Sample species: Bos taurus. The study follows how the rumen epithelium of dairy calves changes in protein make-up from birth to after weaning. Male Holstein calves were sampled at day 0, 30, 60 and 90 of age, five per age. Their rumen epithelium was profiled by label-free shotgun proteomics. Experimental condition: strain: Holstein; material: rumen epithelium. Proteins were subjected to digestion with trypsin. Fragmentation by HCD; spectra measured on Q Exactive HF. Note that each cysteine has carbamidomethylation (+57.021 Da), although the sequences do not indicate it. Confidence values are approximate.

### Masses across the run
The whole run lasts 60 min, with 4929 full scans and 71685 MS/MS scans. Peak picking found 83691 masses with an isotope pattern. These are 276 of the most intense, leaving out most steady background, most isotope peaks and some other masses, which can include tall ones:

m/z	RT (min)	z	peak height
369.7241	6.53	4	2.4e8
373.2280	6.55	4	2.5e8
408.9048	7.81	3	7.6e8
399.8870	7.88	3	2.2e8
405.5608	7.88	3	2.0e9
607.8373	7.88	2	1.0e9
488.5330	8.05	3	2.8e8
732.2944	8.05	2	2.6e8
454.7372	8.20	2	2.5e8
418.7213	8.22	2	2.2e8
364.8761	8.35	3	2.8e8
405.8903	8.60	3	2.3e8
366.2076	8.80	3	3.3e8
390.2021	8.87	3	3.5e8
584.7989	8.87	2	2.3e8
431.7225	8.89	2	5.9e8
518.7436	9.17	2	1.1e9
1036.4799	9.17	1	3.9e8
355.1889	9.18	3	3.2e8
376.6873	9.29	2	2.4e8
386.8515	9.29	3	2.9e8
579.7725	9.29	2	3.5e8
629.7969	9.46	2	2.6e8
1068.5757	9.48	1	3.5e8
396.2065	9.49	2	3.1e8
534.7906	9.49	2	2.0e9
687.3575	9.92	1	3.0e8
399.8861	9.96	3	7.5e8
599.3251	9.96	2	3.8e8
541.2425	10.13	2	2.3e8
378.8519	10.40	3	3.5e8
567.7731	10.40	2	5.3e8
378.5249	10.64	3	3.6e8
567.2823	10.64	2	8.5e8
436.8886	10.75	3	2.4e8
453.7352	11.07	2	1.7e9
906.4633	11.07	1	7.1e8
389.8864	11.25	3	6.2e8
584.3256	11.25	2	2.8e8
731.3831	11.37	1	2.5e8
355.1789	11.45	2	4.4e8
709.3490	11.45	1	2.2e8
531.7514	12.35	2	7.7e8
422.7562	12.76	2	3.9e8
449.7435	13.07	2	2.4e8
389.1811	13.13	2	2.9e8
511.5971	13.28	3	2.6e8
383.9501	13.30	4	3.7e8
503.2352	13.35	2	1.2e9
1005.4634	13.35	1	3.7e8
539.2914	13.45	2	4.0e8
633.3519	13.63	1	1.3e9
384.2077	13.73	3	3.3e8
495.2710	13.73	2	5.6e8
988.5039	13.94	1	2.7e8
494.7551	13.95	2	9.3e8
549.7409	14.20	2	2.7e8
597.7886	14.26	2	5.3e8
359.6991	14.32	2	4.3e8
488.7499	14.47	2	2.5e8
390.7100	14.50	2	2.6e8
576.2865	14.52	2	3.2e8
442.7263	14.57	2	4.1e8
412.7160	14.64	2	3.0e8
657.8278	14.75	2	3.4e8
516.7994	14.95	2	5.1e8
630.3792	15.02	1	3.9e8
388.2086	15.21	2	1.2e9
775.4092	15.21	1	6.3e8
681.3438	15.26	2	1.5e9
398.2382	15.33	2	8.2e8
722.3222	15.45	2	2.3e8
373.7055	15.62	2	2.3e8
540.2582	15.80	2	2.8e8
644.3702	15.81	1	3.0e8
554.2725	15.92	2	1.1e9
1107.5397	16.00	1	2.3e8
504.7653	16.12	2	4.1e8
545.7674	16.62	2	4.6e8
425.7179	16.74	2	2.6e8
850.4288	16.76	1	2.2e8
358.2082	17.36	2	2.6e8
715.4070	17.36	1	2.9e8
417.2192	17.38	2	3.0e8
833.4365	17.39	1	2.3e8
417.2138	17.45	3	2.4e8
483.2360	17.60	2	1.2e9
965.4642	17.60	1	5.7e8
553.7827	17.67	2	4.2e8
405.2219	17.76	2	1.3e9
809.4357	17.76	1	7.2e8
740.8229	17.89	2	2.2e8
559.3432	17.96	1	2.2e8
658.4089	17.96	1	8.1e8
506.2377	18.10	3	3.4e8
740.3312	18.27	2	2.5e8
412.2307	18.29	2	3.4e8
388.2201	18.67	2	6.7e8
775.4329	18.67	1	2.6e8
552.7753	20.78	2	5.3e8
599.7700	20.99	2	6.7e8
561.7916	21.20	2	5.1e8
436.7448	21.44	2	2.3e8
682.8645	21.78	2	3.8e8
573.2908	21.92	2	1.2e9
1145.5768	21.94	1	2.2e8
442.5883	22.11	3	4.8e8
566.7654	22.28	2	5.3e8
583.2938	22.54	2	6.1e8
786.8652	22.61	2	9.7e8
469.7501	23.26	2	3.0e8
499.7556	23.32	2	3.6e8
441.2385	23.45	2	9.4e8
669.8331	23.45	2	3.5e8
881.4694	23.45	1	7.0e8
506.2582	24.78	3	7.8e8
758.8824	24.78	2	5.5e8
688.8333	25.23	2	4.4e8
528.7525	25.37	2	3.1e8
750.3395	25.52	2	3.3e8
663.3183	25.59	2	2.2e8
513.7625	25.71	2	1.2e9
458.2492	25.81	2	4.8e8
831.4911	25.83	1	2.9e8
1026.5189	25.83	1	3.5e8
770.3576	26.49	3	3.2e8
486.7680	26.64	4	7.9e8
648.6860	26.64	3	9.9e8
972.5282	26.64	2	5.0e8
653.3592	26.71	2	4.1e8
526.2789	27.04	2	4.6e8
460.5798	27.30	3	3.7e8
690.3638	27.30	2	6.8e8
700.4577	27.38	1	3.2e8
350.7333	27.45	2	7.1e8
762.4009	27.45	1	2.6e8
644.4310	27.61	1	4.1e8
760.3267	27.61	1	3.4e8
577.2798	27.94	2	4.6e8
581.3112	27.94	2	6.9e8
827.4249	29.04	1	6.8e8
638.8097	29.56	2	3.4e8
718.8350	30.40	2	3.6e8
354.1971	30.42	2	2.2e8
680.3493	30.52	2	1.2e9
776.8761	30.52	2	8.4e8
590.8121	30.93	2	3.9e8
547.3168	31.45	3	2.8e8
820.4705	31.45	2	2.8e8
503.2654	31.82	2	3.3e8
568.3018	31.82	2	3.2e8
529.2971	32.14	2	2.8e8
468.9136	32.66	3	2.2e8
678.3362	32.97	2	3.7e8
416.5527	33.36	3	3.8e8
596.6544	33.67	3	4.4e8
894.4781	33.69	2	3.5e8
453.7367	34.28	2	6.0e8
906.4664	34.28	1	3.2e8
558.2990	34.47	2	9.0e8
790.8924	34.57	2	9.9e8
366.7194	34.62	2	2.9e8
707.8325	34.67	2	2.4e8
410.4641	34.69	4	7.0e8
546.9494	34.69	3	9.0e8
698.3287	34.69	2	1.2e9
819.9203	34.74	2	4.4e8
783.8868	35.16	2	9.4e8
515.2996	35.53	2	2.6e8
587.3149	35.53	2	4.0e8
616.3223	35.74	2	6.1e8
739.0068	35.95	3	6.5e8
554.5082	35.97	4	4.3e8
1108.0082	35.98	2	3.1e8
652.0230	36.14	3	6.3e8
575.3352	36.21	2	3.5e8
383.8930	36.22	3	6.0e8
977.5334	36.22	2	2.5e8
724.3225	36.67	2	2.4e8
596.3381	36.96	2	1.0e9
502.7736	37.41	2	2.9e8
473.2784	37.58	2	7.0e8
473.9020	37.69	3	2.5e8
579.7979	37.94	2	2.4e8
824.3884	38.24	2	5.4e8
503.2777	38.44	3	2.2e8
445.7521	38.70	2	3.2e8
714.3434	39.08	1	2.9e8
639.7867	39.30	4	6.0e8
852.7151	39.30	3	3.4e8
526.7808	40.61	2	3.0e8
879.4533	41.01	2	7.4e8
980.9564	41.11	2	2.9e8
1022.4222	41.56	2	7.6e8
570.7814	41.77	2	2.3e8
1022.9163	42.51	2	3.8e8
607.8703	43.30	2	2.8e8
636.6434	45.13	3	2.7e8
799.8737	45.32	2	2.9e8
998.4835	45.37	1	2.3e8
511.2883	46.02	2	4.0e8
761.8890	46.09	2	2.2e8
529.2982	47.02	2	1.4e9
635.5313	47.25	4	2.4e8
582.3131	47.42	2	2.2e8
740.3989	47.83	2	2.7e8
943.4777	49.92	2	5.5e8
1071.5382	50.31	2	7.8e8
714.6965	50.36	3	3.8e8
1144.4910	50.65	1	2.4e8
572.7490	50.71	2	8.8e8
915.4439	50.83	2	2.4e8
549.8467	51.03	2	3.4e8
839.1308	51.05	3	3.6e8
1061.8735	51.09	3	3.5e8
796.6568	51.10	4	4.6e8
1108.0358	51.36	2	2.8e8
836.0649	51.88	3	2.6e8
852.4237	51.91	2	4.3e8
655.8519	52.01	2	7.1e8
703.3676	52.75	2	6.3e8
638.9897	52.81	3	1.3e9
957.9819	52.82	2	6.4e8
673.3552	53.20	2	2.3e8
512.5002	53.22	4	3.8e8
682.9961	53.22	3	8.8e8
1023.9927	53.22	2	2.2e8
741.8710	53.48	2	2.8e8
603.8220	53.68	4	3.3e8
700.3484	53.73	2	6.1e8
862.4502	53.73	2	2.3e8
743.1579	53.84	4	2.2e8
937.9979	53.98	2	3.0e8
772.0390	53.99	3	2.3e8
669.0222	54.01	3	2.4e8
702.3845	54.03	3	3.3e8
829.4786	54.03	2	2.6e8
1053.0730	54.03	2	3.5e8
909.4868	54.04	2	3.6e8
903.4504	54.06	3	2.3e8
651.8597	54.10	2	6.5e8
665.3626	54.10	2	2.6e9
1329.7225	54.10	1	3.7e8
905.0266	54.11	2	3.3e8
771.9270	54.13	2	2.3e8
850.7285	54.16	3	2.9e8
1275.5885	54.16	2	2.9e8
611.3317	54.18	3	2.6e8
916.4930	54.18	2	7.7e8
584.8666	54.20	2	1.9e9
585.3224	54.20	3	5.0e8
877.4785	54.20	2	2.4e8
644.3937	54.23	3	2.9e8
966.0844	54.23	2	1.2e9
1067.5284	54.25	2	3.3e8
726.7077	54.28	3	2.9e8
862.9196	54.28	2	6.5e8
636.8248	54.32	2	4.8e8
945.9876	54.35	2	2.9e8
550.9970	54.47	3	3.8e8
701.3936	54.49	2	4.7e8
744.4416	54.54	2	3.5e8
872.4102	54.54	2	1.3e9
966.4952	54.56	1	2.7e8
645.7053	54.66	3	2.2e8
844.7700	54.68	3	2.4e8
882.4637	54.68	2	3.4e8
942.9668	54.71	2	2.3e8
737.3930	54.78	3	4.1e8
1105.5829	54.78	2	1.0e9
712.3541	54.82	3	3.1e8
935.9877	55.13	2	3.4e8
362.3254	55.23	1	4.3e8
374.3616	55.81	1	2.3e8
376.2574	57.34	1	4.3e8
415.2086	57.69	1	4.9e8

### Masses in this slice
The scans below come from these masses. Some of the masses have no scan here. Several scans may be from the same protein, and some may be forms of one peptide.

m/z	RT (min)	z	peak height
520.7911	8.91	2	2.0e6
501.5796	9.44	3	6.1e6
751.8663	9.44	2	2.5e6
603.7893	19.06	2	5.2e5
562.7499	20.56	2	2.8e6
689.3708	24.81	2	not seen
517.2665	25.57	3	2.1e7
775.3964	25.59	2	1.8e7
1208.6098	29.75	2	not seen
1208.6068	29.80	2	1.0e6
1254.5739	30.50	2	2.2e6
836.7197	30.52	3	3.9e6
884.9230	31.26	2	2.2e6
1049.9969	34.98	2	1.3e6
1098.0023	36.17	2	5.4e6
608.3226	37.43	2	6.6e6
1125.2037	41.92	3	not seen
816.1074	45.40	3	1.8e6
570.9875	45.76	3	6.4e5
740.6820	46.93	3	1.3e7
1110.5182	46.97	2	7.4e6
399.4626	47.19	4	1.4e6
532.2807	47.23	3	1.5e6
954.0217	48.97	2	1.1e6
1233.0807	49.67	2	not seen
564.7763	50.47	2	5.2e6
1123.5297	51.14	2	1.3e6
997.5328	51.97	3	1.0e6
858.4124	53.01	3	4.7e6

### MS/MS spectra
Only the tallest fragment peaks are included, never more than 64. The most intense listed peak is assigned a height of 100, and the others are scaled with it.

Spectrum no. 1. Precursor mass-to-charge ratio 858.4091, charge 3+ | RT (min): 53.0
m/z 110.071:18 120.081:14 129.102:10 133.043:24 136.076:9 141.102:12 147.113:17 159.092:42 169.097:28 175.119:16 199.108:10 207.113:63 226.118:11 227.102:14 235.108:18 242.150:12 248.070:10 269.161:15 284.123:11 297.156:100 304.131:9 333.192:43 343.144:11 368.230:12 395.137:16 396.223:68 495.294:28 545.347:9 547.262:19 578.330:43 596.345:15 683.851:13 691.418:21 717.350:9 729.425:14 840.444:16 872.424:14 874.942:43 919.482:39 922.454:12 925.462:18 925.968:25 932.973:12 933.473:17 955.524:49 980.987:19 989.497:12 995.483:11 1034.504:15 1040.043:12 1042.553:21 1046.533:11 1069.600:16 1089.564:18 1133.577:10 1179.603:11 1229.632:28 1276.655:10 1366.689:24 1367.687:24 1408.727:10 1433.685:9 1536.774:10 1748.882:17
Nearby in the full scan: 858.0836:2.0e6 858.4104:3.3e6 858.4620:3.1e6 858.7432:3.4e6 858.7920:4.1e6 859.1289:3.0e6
Peak labels: 110.071 imm. H, 120.081 imm. F, 136.076 imm. Y, 175.119 y1, 547.262 y5, 717.350 y12^2+, 872.424 y14^2+, 919.482 y8, 995.483 y16^2+, 1034.504 y9, 1133.577 y10, 1433.685 y12
Best hit: DGGPEQFVFYYHVDPFKPMSGR
Probability: 90%
Source protein: Myelin protein zero-like protein 2 (MPZL2, Q5EAB0)
Likely co-fragmented peptide: SFCSLQTPEGVHCLVGFTLTYR (3+, m/z 858.08): 235.108 b2, 395.137 b3, 1069.600 y9, 1229.632 y10, 1366.689 y11, 1748.882 y15

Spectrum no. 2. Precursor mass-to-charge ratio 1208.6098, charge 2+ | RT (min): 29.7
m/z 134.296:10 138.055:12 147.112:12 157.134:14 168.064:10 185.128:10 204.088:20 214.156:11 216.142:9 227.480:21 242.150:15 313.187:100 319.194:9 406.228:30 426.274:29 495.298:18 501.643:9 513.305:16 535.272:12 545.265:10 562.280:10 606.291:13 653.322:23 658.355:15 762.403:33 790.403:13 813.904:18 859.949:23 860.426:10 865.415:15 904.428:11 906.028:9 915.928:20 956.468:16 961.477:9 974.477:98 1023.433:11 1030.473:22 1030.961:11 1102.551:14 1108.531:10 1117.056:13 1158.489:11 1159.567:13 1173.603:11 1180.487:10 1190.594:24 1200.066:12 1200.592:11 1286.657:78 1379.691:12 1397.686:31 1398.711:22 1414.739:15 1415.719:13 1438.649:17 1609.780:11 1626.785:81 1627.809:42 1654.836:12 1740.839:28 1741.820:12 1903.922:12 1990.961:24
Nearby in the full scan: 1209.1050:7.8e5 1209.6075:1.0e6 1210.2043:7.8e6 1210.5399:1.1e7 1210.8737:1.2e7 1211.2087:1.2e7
Peak labels: 147.112 y1, 157.134 a2, 185.128 b2, 214.156 int. IQ-28, 242.150 int. IQ, 313.187 b3, 319.194 y3, 406.228 y4, 426.274 b4, 495.298 b5-18, 513.305 b5, 535.272 y5, 653.322 int. PDQPSK, 658.355 b6-18, 762.403 y7, 790.403 b7, 813.904 y15^2+, 956.468 y9-18, 974.477 y9, 1200.066 prec-17^2+, 1286.657 y12, 1397.686 y13-17, 1414.739 y13, 1609.780 y15-17, 1626.785 y15, 1654.836 b15, 1740.839 y16, 1903.922 y17, 1990.961 y18
Best hit: AIQISYNPDQPSKPN[Deamidated]NIESATK
Probability: 98%
Source protein: Fibrinogen gamma-B chain (FGG, P12799)

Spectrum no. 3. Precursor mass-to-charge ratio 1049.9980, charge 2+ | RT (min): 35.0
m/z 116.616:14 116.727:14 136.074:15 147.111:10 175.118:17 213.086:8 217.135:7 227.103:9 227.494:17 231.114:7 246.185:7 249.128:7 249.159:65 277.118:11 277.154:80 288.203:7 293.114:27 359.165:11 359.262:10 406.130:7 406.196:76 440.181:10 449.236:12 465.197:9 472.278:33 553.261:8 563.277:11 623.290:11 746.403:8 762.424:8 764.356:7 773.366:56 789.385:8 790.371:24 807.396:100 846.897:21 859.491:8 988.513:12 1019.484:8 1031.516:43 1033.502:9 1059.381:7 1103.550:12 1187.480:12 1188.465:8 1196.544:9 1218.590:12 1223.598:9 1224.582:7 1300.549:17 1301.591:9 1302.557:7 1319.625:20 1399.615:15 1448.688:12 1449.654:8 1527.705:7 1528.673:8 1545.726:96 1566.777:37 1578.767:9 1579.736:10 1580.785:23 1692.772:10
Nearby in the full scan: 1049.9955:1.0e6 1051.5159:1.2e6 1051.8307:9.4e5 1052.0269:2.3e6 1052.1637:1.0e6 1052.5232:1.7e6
Peak labels: none
Best hit: no reliable match

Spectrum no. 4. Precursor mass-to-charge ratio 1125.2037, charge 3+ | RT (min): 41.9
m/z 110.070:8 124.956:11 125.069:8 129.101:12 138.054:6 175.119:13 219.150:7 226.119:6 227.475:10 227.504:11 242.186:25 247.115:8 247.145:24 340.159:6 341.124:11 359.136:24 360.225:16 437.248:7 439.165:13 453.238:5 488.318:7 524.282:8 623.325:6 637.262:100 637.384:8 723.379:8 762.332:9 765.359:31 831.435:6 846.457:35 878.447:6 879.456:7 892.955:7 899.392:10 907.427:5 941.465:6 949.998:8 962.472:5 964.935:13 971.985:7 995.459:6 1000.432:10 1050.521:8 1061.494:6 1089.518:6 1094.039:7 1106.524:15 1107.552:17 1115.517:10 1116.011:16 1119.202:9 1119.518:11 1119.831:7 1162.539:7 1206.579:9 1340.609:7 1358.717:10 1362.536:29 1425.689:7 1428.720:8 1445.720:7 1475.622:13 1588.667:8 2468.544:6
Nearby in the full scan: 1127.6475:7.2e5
Peak labels: 110.070 imm. H, 175.119 y1, 340.159 int. PQN, 437.248 b4, 524.282 b5, 623.325 b12^2+, 723.379 b14^2+, 762.332 y6, 831.435 b8, 892.955 b17^2+, 899.392 y7, 962.472 b9, 1000.432 y8, 1119.202 prec-17^3+, 1162.539 y20^2+, 1358.717 b13, 1362.536 y11, 1475.622 y12, 1588.667 y13
Best hit: VSIHSLGHMSPVLSPQNLLSCDTHNQQGCR as its M+1 isotope
Probability: 55%
Not ruled out: VSIHSLGHMSPVLSPQN[Deamidated]LLSCDTHNQQGCR - 20%; VSIHSLGHMSPVLSPQ[Deamidated]NLLSCDTHNQQGCR - 10%
Source protein: Tubulointerstitial nephritis antigen like 1 (TINAGL1, E1B9H1)

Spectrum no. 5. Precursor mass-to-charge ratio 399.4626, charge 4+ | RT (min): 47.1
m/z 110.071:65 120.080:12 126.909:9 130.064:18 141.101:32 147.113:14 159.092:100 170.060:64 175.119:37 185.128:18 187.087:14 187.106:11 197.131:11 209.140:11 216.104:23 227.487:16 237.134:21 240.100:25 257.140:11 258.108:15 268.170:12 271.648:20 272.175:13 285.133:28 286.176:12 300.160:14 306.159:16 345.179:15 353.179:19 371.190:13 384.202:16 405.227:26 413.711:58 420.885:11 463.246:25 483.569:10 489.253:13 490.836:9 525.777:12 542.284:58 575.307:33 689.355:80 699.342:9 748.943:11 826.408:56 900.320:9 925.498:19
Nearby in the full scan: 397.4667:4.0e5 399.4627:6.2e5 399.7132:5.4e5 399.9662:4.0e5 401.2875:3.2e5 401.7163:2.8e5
Peak labels: 110.071 imm. H, 120.080 imm. F, 159.092 imm. W, 175.119 y1, 209.140 int. VH-28, 237.134 int. VH, 257.140 int. HF-28, 258.108 int. EQ, 271.648 y4^2+, 272.175 a2, 285.133 int. HF, 306.159 y2, 345.179 y5^2+, 371.190 y11^4+, 384.202 int. VHF, 405.227 y3, 413.711 y6^2+, 463.246 y7^2+, 542.284 y4, 575.307 y9-17^2+, 689.355 y5, 826.408 y6, 925.498 y7
Best hit: LWEQLVHFHVMR
Probability: 99%
Source protein: Proteasome assembly chaperone 4 (PSMG4, F1MDD0)

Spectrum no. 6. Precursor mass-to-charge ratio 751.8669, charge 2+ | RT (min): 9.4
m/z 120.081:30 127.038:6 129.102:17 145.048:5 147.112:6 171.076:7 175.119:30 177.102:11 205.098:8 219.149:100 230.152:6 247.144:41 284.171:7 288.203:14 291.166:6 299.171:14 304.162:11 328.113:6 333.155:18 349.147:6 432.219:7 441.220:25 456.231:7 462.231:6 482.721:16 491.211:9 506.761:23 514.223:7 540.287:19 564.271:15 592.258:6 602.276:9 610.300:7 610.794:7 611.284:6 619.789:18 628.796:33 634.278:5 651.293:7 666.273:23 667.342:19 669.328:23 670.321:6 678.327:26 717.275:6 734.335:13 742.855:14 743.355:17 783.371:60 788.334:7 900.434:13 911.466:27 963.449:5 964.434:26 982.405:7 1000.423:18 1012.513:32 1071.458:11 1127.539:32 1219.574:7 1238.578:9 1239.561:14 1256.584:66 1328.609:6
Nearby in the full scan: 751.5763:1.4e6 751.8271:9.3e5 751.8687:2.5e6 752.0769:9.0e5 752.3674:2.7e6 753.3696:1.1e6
Peak labels: 120.081 imm. F, 175.119 y1, 219.149 a2, 247.144 b2, 304.162 y2, 441.220 y3, 491.211 b4, 506.761 y8^2+, 540.287 y4, 564.271 y9^2+, 592.258 b5, 619.789 y10-18^2+, 628.796 y10^2+, 669.328 y5, 678.327 y11^2+, 742.855 prec-18^2+, 743.355 prec-17^2+, 783.371 y6, 911.466 y7, 963.449 b8, 1012.513 y8, 1127.539 y9, 1238.578 y10-18, 1239.561 y10-17, 1256.584 y10, 1328.609 b11
Best hit: FVEDTKNEVHER
Probability: 99%
Source protein: Carbonyl reductase (NADPH) (CBR3, Q0VC97)

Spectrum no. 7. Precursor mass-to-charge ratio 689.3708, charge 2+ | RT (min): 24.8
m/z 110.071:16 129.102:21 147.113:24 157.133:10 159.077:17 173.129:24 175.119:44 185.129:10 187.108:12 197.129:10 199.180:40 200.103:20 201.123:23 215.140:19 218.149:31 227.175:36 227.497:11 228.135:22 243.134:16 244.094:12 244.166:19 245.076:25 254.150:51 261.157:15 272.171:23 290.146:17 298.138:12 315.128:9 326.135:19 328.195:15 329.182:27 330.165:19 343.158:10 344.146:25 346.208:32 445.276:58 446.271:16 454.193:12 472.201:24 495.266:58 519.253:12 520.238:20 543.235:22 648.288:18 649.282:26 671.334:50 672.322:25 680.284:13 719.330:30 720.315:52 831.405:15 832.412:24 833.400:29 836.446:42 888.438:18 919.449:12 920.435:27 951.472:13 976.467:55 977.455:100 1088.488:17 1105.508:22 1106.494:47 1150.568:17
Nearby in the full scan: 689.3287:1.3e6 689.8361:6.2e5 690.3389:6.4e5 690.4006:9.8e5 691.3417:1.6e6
Peak labels: 110.071 imm. H, 129.102 y1-18, 147.113 y1, 199.180 a2, 227.175 b2, 261.157 y2, 495.266 y4, 836.446 y7, 951.472 y8, 1150.568 y10
Best hit: ILAQDPMLPHNK as its M+1 isotope
Probability: 99%
Source protein: a variant or close relative of Cadherin-1 (CDH1, Q6R8F2)

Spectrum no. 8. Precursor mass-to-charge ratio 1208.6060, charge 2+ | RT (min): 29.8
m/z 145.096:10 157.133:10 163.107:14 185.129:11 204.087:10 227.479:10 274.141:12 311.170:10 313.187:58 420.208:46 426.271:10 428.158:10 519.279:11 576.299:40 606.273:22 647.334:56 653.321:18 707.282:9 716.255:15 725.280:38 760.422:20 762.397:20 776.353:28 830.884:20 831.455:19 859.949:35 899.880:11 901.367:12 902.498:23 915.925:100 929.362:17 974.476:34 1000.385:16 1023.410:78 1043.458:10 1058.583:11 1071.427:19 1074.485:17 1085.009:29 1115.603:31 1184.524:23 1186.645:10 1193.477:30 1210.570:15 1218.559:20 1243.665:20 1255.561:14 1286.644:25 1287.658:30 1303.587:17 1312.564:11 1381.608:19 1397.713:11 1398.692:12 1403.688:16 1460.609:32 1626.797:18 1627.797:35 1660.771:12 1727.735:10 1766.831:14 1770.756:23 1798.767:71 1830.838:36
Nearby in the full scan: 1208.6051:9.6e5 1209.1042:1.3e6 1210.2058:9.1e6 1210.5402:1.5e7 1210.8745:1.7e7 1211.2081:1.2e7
The same neutral mass and time as scan 2, whose b2, b3, b4, y7, y9, y12 and y15 are here too. So this is probably the same peptide, although on its own this scan gives no match.
Peak labels: none
Best hit: unknown

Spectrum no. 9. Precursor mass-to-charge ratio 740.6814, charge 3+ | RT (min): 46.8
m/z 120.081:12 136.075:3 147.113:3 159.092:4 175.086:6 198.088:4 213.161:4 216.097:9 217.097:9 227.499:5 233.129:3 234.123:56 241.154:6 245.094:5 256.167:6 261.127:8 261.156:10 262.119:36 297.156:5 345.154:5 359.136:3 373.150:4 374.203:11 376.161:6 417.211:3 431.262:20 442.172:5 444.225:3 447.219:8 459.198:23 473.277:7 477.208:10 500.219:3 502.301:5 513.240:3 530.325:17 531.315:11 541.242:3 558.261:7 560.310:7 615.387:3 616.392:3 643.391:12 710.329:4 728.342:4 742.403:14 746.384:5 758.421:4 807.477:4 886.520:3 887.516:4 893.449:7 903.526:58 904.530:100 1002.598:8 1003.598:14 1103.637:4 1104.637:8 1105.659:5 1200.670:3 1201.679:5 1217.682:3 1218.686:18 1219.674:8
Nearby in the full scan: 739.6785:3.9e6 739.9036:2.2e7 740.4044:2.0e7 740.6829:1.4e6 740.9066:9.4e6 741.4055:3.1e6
Peak labels: 120.081 imm. F, 147.113 y1, 159.092 imm. W, 373.150 b4-18, 447.219 y4, 560.310 y5, 710.329 b7-18, 728.342 b7, 746.384 y6, 893.449 y7
Best hit: EGFGHLSPTGNTEFWLGNEK
Probability: 90%
Source protein: a variant or close relative of Fibrinogen gamma-B chain (FGG, P12799)

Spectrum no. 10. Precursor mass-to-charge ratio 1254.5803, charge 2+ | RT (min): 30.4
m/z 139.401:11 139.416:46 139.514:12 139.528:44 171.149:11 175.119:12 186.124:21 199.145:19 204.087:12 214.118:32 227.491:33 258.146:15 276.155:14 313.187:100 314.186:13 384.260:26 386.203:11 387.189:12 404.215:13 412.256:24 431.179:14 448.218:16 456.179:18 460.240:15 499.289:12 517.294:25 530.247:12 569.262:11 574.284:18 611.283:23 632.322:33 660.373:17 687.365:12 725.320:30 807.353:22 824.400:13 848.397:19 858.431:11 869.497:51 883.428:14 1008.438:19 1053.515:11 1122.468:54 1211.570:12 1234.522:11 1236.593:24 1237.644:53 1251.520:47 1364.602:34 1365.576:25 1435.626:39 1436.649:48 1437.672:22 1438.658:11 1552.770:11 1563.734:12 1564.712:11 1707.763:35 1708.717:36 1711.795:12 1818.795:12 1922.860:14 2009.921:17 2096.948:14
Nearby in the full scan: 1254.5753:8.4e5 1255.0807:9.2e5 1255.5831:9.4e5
Peak labels: 171.149 a2, 199.145 b2, 258.146 y2-18, 276.155 y2, 313.187 b3, 384.260 a4, 386.203 y3-18, 387.189 y3-17, 404.215 y3, 412.256 b4, 499.289 b5, 517.294 y4, 632.322 y5, 848.397 y7, 858.431 b9, 1008.438 y8, 1122.468 y9, 1251.520 y10, 1364.602 y11, 1435.626 y12, 1707.763 y15, 1818.795 y16-17, 1922.860 y17
Best hit: VVNVSSSQGSQALENCSEDLQEK
Probability: 99%
Source protein: Carbonyl reductase (NADPH) (CBR3, Q0VC97)

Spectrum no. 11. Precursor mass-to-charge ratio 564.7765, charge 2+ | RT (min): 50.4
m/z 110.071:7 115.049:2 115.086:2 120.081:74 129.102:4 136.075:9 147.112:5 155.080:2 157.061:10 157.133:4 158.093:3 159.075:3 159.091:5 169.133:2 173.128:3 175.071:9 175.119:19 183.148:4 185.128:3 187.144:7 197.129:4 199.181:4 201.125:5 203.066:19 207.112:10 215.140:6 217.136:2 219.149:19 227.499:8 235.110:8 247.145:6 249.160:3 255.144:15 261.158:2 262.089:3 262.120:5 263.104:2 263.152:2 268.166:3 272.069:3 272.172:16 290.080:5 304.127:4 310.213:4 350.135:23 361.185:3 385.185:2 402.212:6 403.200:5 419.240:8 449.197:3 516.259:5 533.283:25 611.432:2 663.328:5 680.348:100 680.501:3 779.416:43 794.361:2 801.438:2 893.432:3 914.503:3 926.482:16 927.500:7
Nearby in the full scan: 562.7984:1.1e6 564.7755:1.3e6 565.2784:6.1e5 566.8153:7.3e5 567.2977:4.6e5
Peak labels: 120.081 imm. F, 158.093 y1-17, 175.071 a2, 175.119 y1, 203.066 b2, 219.149 int. FV-28, 247.145 int. FV, 255.144 y2-17, 262.120 int. FN, 263.104 int. DF, 272.172 y2, 350.135 b3, 361.185 int. VFN, 402.212 y3-17, 419.240 y3, 449.197 b4, 516.259 y4-17, 533.283 y4, 663.328 y5-17, 680.348 y5, 779.416 y6, 926.482 y7
Best hit: SDFVFNFPR
Probability: 99%
Source protein: UDP-glucuronosyltransferase (UGT1A1, A7YWD3)

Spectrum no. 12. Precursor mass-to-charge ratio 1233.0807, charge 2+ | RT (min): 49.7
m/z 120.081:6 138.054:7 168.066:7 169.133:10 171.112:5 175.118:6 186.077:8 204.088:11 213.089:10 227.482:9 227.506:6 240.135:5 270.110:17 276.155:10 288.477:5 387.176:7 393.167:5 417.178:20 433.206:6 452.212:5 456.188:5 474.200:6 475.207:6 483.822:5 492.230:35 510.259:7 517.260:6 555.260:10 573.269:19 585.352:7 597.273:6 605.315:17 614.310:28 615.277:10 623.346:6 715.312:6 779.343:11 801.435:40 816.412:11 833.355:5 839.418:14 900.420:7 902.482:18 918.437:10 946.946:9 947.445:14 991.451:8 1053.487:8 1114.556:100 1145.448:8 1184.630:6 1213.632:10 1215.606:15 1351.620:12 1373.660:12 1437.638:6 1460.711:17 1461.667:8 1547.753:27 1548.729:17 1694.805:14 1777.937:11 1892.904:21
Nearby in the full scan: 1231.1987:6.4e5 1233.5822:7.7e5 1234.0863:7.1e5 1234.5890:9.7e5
Peak labels: 120.081 imm. F, 213.089 int. PD, 270.110 int. GPD, 276.155 y2, 417.178 int. FGPD, 433.206 int. PTFS, 475.207 y4-17, 492.230 y4, 510.259 int. PDTPV, 555.260 b6-18, 573.269 b6, 605.315 y5, 801.435 y7, 900.420 b9-18, 902.482 y8, 918.437 b9, 946.946 y17^2+, 947.445 y17^2+ M+1, 1114.556 y10, 1213.632 y11, 1351.620 b13, 1373.660 y12, 1460.711 y13, 1547.753 y14, 1694.805 y15, 1892.904 y17
Best hit: VGFGPDPTFSSCVPDTPVISEEK
Probability: 99%
Source protein: Latent-transforming growth factor beta-binding protein 1 (LTBP1, F1N444)

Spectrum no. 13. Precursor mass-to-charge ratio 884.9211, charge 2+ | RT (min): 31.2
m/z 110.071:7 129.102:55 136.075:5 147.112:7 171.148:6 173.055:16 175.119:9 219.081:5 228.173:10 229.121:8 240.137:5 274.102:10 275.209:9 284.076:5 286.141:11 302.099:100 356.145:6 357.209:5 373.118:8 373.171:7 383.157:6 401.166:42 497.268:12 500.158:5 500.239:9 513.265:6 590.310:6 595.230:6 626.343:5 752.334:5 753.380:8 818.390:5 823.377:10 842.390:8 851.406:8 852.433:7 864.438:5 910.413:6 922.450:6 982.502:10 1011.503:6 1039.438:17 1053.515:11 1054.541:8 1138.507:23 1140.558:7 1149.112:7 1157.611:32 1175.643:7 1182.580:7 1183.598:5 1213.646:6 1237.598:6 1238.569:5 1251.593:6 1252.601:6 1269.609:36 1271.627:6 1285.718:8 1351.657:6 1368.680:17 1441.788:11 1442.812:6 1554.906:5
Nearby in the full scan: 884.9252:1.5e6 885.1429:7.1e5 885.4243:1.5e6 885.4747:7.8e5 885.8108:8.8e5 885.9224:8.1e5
Peak labels: 110.071 imm. H, 173.055 b2, 274.102 a3, 286.141 int. GEV, 302.099 b3, 373.171 a4, 383.157 b4-18, 401.166 b4, 497.268 y4, 500.239 b5, 753.380 y6, 818.390 y15-18^2+, 864.438 y7-17, 982.502 y8, 1053.515 y9, 1182.580 y10, 1251.593 y11-18, 1252.601 y11-17, 1269.609 y11, 1351.657 y12-17, 1368.680 y12
Best hit: DGEVVSEATQQQHEVL
Probability: 99%
Source protein: Desmin (DES, O62654)

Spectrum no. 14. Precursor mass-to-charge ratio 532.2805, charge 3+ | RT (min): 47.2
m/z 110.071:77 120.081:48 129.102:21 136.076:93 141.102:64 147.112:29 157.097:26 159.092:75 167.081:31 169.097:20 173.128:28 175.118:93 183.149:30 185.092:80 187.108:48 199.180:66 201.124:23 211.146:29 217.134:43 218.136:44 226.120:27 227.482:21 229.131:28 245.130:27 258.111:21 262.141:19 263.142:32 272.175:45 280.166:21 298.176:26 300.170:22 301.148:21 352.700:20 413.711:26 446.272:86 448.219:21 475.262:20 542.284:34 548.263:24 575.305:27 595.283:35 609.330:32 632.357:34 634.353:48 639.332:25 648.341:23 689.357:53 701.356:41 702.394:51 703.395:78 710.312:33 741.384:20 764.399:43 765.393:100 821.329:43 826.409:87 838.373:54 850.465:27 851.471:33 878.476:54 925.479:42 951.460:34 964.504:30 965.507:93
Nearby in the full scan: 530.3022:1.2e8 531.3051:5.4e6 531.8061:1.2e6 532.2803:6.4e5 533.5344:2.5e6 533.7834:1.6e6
Same neutral mass as scan 5, in a different charge state and at about the same time. The peaks in common include that scan's y1, y4, y5, y6, y6^2+ and y7.
Peak labels: 110.071 imm. H, 120.081 imm. F, 159.092 imm. W, 175.118 y1, 272.175 a2, 300.170 b2, 413.711 y6^2+, 542.284 y4, 575.305 y9-17^2+, 639.332 y10-18^2+, 648.341 y10^2+, 689.357 y5, 741.384 y11^2+, 826.409 y6, 925.479 y7
Best hit: LWEQLVHFHVMR
Probability: 99%
Source protein: Proteasome assembly chaperone 4 (PSMG4, F1MDD0)

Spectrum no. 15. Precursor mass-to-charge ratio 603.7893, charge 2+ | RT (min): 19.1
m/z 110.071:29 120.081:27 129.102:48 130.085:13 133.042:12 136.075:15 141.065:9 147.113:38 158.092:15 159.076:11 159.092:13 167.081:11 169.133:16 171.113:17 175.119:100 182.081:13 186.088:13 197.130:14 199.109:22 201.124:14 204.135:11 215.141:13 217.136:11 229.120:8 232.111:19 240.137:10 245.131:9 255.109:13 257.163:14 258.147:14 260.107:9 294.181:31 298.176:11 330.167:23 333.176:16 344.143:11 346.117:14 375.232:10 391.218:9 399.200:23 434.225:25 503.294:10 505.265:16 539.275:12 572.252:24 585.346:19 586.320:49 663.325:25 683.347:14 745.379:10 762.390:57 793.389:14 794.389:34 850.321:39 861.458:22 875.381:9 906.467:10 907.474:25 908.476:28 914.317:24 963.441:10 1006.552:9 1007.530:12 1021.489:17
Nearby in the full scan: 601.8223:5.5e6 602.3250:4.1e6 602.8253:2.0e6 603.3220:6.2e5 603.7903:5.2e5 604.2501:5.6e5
Peak labels: 133.042 imm. C(cam), 158.092 a2, 175.119 y1, 186.088 b2, 346.117 b3, 503.294 y4, 663.325 y5, 762.390 y6, 861.458 y7, 1021.489 y8
Best hit: ANCVVCNTLR
Probability: 99%
Source protein: Galectin (LGALS8, A0A3Q1M2G9)

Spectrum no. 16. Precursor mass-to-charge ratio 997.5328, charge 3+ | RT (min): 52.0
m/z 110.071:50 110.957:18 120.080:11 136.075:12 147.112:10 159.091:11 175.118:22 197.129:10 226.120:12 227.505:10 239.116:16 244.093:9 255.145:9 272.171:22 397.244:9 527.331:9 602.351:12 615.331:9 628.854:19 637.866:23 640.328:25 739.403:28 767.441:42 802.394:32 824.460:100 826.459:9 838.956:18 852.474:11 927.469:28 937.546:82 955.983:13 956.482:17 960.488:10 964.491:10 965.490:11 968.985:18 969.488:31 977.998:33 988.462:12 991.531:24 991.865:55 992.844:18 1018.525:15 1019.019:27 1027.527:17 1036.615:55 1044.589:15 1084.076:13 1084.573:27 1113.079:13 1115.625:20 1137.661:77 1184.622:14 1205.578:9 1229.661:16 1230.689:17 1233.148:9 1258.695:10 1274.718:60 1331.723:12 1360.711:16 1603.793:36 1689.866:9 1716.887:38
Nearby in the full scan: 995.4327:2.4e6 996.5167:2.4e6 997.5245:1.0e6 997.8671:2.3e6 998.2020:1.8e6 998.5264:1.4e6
Peak labels: 110.071 imm. H, 120.080 imm. F, 175.118 y1, 239.116 int. HT, 244.093 int. NE, 255.145 y2-17, 272.171 y2, 527.331 b5, 615.331 b12^2+, 628.854 y12-18^2+, 637.866 y12^2+, 767.441 y7, 802.394 b15^2+, 824.460 y8, 927.469 b17^2+, 937.546 y9, 965.490 y18-17^2+, 968.985 b18-18^2+, 969.488 b18-17^2+, 977.998 b18^2+, 991.531 prec-18^3+, 991.865 prec-17^3+, 1018.525 b19-18^2+, 1019.019 b19-17^2+, 1027.527 b19^2+, 1036.615 y10, 1044.589 b10, 1084.076 b20^2+, 1084.573 b20^2+ M+1, 1115.625 b11, 1137.661 y11, 1229.661 b12, 1274.718 y12, 1360.711 b13, 1603.793 b15, 1716.887 b16
Best hit: LGTVRPSSFVANMNEIHTVLGPGEVLPR
Probability: 99%
Source protein: Tubulointerstitial nephritis antigen like 1 (TINAGL1, E1B9H1)

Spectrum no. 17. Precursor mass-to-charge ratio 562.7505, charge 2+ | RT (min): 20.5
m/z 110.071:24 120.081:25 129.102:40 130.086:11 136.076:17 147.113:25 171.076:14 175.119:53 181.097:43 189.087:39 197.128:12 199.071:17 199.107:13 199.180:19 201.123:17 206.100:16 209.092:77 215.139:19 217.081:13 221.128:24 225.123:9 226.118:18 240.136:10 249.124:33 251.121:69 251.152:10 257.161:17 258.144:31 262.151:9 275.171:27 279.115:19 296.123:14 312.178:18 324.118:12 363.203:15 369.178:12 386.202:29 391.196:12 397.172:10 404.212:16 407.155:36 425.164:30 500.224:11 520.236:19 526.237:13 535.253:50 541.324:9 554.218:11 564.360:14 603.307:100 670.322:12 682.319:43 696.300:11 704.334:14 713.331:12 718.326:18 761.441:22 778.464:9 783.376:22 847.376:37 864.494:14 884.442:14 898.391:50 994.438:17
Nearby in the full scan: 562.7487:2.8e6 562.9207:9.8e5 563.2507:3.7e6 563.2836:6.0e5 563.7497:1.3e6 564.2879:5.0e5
Peak labels: 120.081 imm. F, 129.102 y1-18, 130.086 y1-17, 147.113 y1, 199.107 a2, 209.092 b2-18, 257.161 y2-18, 258.144 y2-17, 275.171 y2, 324.118 b3-18, 386.202 y3-18, 404.212 y3, 425.164 b4-18, 535.253 y4, 682.319 y5, 783.376 y6, 898.391 y7
Best hit: EPDTFMEQK
Probability: 99%
Source protein: Cadherin-1 (CDH1, Q6R8F2)

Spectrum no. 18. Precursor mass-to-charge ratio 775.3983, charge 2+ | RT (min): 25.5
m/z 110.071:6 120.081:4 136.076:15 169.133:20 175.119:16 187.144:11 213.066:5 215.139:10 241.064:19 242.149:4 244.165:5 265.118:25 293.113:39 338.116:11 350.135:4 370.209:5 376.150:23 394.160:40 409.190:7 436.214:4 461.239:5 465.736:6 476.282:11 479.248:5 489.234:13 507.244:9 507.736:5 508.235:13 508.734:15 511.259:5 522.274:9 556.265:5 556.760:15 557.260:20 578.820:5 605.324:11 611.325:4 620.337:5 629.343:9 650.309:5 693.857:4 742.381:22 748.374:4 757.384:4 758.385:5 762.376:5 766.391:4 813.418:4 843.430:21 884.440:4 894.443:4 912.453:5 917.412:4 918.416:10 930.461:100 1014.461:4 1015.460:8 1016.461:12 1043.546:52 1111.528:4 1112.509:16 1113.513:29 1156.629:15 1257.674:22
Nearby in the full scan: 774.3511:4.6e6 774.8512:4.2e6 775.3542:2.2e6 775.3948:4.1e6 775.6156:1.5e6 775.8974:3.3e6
Peak labels: 110.071 imm. H, 136.076 imm. Y, 175.119 y1, 187.144 int. TL-28, 215.139 int. TL, 265.118 a2, 293.113 b2, 376.150 b3-18, 394.160 b3, 465.736 y8^2+, 476.282 y4, 479.248 a4, 489.234 b4-18, 507.244 b4, 522.274 y9^2+, 578.820 y10^2+, 605.324 y5, 629.343 y11^2+, 693.857 y12^2+, 742.381 y6, 766.391 prec-18^2+, 843.430 y7, 912.453 y8-18, 930.461 y8, 1043.546 y9, 1156.629 y10, 1257.674 y11
Best hit: YETLISTHESTIR
Probability: 99%
Source protein: Fibrinogen gamma-B chain (FGG, P12799)

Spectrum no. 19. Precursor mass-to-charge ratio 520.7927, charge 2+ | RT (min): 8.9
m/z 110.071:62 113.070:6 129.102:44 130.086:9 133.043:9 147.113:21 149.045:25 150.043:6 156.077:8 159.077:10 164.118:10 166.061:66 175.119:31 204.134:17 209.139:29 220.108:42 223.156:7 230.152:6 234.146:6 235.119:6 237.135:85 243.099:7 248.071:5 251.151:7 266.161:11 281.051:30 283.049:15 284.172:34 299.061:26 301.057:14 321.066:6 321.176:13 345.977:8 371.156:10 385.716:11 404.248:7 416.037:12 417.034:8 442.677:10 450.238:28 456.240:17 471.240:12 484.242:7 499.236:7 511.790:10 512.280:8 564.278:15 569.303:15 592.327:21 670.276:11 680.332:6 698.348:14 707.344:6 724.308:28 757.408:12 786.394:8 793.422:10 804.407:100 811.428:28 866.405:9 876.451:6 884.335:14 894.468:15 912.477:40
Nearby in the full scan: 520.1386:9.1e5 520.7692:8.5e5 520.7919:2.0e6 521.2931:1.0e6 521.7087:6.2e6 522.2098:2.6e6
Peak labels: 110.071 imm. H, 129.102 y1-18, 130.086 y1-17, 147.113 y1, 230.152 b2, 266.161 y2-18, 284.172 y2, 511.790 prec-18^2+, 512.280 prec-17^2+, 569.303 y5, 680.332 y6-18, 698.348 y6, 757.408 b7, 793.422 y7-18, 811.428 y7, 876.451 b8-18, 894.468 b8, 912.477 y8
Best hit: KTLELGDHK
Probability: 99%
Source protein: Cadherin-1 (CDH1, Q6R8F2)

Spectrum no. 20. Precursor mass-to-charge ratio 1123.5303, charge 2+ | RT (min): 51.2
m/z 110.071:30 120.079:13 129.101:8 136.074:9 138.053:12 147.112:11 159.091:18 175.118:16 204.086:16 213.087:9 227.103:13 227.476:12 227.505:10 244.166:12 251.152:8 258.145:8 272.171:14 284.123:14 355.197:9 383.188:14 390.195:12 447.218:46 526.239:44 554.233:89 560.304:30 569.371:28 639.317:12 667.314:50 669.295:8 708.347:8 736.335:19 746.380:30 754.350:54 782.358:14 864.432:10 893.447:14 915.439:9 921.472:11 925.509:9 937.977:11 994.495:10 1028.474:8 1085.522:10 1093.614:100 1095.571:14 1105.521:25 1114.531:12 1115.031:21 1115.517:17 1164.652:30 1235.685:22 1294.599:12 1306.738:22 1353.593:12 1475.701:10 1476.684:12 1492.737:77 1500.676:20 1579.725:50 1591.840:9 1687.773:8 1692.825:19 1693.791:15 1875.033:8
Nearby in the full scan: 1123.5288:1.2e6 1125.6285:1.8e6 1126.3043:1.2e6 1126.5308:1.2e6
Relative to scan 9, this peptide measures about 26.02 Da heavier. Recurring here: that scan's y1, y4, y5, y6 and y7. Moved by the same mass: that scan's b7 to 754.350.
Peak labels: 110.071 imm. H, 120.079 imm. F, 129.101 y1-18, 147.112 y1, 159.091 imm. W, 213.087 b2, 258.145 y2-18, 390.195 y3, 447.218 y4, 526.239 a5, 554.233 b5, 560.304 y5, 639.317 a6, 667.314 b6, 736.335 b7-18, 746.380 y6, 754.350 b7, 893.447 y7, 915.439 y16^2+, 1105.521 b11-18, 1114.531 prec-18^2+, 1115.031 prec-17^2+, 1294.599 y11, 1353.593 b13, 1475.701 y13-17, 1500.676 b14, 1579.725 y14, 1692.825 y15
Best hit: [Delta:H(2)C(2)]-EGFGHLSPTGNTEFWLGNEK
Probability: 80%
Source protein: a variant or close relative of Fibrinogen gamma-B chain (FGG, P12799), if the peptide is right

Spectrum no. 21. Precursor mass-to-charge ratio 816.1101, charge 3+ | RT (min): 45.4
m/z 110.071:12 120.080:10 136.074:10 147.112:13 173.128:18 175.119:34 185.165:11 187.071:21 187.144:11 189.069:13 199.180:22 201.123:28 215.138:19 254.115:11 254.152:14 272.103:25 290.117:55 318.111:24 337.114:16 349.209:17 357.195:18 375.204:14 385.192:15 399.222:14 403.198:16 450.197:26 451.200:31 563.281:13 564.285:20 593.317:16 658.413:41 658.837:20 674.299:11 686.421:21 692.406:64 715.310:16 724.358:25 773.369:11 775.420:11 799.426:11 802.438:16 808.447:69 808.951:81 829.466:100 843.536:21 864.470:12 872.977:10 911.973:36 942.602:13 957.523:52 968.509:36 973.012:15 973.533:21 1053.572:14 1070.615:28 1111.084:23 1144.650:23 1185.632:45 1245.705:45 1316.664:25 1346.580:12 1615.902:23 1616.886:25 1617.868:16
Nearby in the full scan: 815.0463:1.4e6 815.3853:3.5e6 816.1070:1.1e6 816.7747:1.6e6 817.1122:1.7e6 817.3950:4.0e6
Peak labels: 147.112 y1, 189.069 b2, 272.103 b3-18, 290.117 b3, 349.209 y3, 375.204 a4, 385.192 b4-18, 403.198 b4, 658.413 y6, 808.447 y16^2+, 808.951 y16^2+ M+1, 843.536 y8, 864.470 y17-17^2+, 872.977 y17^2+, 942.602 y9, 973.012 y19^2+, 1144.650 y11, 1245.705 y12, 1615.902 y16
Best hit: MGTLVSLEPSSVTSDVGKPVLTTK
Probability: 99%
Source protein: Proteasome assembly chaperone 3 (PSMG3, Q2NKS3)

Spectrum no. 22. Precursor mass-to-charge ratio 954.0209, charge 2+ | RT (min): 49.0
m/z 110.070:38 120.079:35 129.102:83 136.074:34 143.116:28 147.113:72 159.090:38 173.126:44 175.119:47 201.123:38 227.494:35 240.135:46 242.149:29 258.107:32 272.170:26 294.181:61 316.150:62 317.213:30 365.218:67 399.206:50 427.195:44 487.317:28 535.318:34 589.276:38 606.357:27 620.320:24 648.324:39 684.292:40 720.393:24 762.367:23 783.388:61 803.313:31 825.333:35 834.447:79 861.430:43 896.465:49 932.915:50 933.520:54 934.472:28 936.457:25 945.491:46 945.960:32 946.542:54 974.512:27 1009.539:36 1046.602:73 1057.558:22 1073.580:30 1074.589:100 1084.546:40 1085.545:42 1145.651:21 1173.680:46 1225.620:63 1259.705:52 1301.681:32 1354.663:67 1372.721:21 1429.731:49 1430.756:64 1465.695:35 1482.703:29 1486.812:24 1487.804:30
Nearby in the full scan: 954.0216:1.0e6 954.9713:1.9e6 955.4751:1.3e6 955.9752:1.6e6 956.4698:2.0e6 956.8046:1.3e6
Peak labels: 120.079 imm. F, 129.102 y1-18, 136.074 imm. Y, 147.113 y1, 240.135 b2-18, 242.149 int. AGI, 294.181 y2, 365.218 y3, 535.318 y5, 606.357 y6, 648.324 b6, 720.393 y7, 762.367 b7, 834.447 y8, 861.430 b8, 933.520 y9, 945.491 prec-17^2+, 974.512 b9, 1046.602 y10, 1073.580 b10, 1145.651 y11, 1259.705 y12, 1301.681 b12, 1372.721 b13, 1429.731 b14, 1486.812 y15, 1487.804 y15 M+1
Best hit: KEYGGLNVLVNNAGIAFK
Probability: 99%
Source protein: Carbonyl reductase (NADPH) (CBR3, Q0VC97)
Likely co-fragmented peptide: SLDYEQVQSMQLGIAVK (2+, m/z 954.99): 201.123 b2, 316.150 b3, 487.317 y5, 1074.589 y10, 1430.756 y13

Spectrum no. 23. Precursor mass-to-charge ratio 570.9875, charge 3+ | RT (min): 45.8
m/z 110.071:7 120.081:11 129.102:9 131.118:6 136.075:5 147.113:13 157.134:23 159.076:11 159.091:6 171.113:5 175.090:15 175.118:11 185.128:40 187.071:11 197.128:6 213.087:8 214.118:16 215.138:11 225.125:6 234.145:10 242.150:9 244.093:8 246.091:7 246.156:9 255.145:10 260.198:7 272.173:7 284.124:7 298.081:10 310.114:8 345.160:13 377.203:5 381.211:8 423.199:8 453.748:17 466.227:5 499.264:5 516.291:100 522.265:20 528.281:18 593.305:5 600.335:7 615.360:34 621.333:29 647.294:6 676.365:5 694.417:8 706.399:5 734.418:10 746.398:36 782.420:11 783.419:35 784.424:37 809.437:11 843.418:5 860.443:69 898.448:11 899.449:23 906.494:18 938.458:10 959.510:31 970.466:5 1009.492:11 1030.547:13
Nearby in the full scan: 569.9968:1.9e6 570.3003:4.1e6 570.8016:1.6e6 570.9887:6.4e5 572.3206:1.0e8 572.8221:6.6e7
Peak labels: 110.071 imm. H, 129.102 y1-18, 136.075 imm. Y, 147.113 y1, 260.198 y2, 284.124 int. APD, 310.114 b3, 423.199 b4, 453.748 y8^2+, 522.265 b5, 621.333 b6, 694.417 y6, 734.418 b7, 809.437 y7, 906.494 y8, 959.510 y9-18
Best hit: GHDIVVLAPDASIYIK
Probability: 99%
Source protein: UDP-glucuronosyltransferase (UGT1A1, A7YWD3)

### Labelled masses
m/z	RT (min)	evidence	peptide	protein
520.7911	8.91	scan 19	KTLELGDHK	CDH1
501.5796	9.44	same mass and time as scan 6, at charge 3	FVEDTKNEVHER	CBR3
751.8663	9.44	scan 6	FVEDTKNEVHER	CBR3
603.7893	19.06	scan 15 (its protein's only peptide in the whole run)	ANCVVCNTLR	LGALS8 (rests on one peptide)
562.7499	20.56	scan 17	EPDTFMEQK	CDH1
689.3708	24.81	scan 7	ILAQDPMLPHNK as its M+1 isotope	a variant or close relative of CDH1
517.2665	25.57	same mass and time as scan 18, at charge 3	YETLISTHESTIR	FGG
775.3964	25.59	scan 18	YETLISTHESTIR	FGG
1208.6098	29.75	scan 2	AIQISYNPDQPSKPN[Deamidated]NIESATK	FGG
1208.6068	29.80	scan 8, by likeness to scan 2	AIQISYNPDQPSKPN[Deamidated]NIESATK	FGG
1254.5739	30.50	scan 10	VVNVSSSQGSQALENCSEDLQEK	CBR3
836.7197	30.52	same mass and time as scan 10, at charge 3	VVNVSSSQGSQALENCSEDLQEK	CBR3
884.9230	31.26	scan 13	DGEVVSEATQQQHEVL	DES
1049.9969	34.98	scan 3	not assigned	-
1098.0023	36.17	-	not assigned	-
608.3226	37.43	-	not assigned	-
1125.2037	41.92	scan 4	VSIHSLGHMSPVLSPQNLLSCDTHNQQGCR as its M+1 isotope (modification uncertain)	TINAGL1
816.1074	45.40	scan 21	MGTLVSLEPSSVTSDVGKPVLTTK	PSMG3
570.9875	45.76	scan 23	GHDIVVLAPDASIYIK	UGT1A1
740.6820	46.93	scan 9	EGFGHLSPTGNTEFWLGNEK	a variant or close relative of FGG
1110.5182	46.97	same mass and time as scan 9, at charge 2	EGFGHLSPTGNTEFWLGNEK	a variant or close relative of FGG
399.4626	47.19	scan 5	LWEQLVHFHVMR	PSMG4
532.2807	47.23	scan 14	LWEQLVHFHVMR	PSMG4
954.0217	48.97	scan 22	KEYGGLNVLVNNAGIAFK	CBR3
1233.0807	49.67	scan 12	VGFGPDPTFSSCVPDTPVISEEK	LTBP1
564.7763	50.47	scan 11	SDFVFNFPR	UGT1A1
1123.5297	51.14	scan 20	[Delta:H(2)C(2)]-EGFGHLSPTGNTEFWLGNEK (uncertain)	a variant or close relative of FGG, if the peptide is right
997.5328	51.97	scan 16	LGTVRPSSFVANMNEIHTVLGPGEVLPR	TINAGL1
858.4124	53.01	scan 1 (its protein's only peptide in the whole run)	DGGPEQFVFYYHVDPFKPMSGR	MPZL2 (rests on one peptide)

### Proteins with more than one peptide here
- Scans 2, 9 and 18: 3 peptides of Fibrinogen gamma-B chain (FGG, P12799) or of its close relatives. Scan 20 may belong here too.
- Scans 4 and 16: 2 peptides of Tubulointerstitial nephritis antigen like 1 (TINAGL1, E1B9H1). These scans cover residues 361-388 and 425-454 of its 650 residues.
- Scans 6, 10 and 22: 3 peptides of Carbonyl reductase (NADPH) (CBR3, Q0VC97). These scans cover residues 79-96, 135-157 and 175-186 of its 277 residues.
- Scans 7, 17 and 19: 3 peptides of Cadherin-1 (CDH1, Q6R8F2) or of its close relatives.
- Scans 11 and 23: 2 peptides of UDP-glucuronosyltransferase (UGT1A1, A7YWD3). These scans cover residues 54-69 and 258-266 of its 533 residues.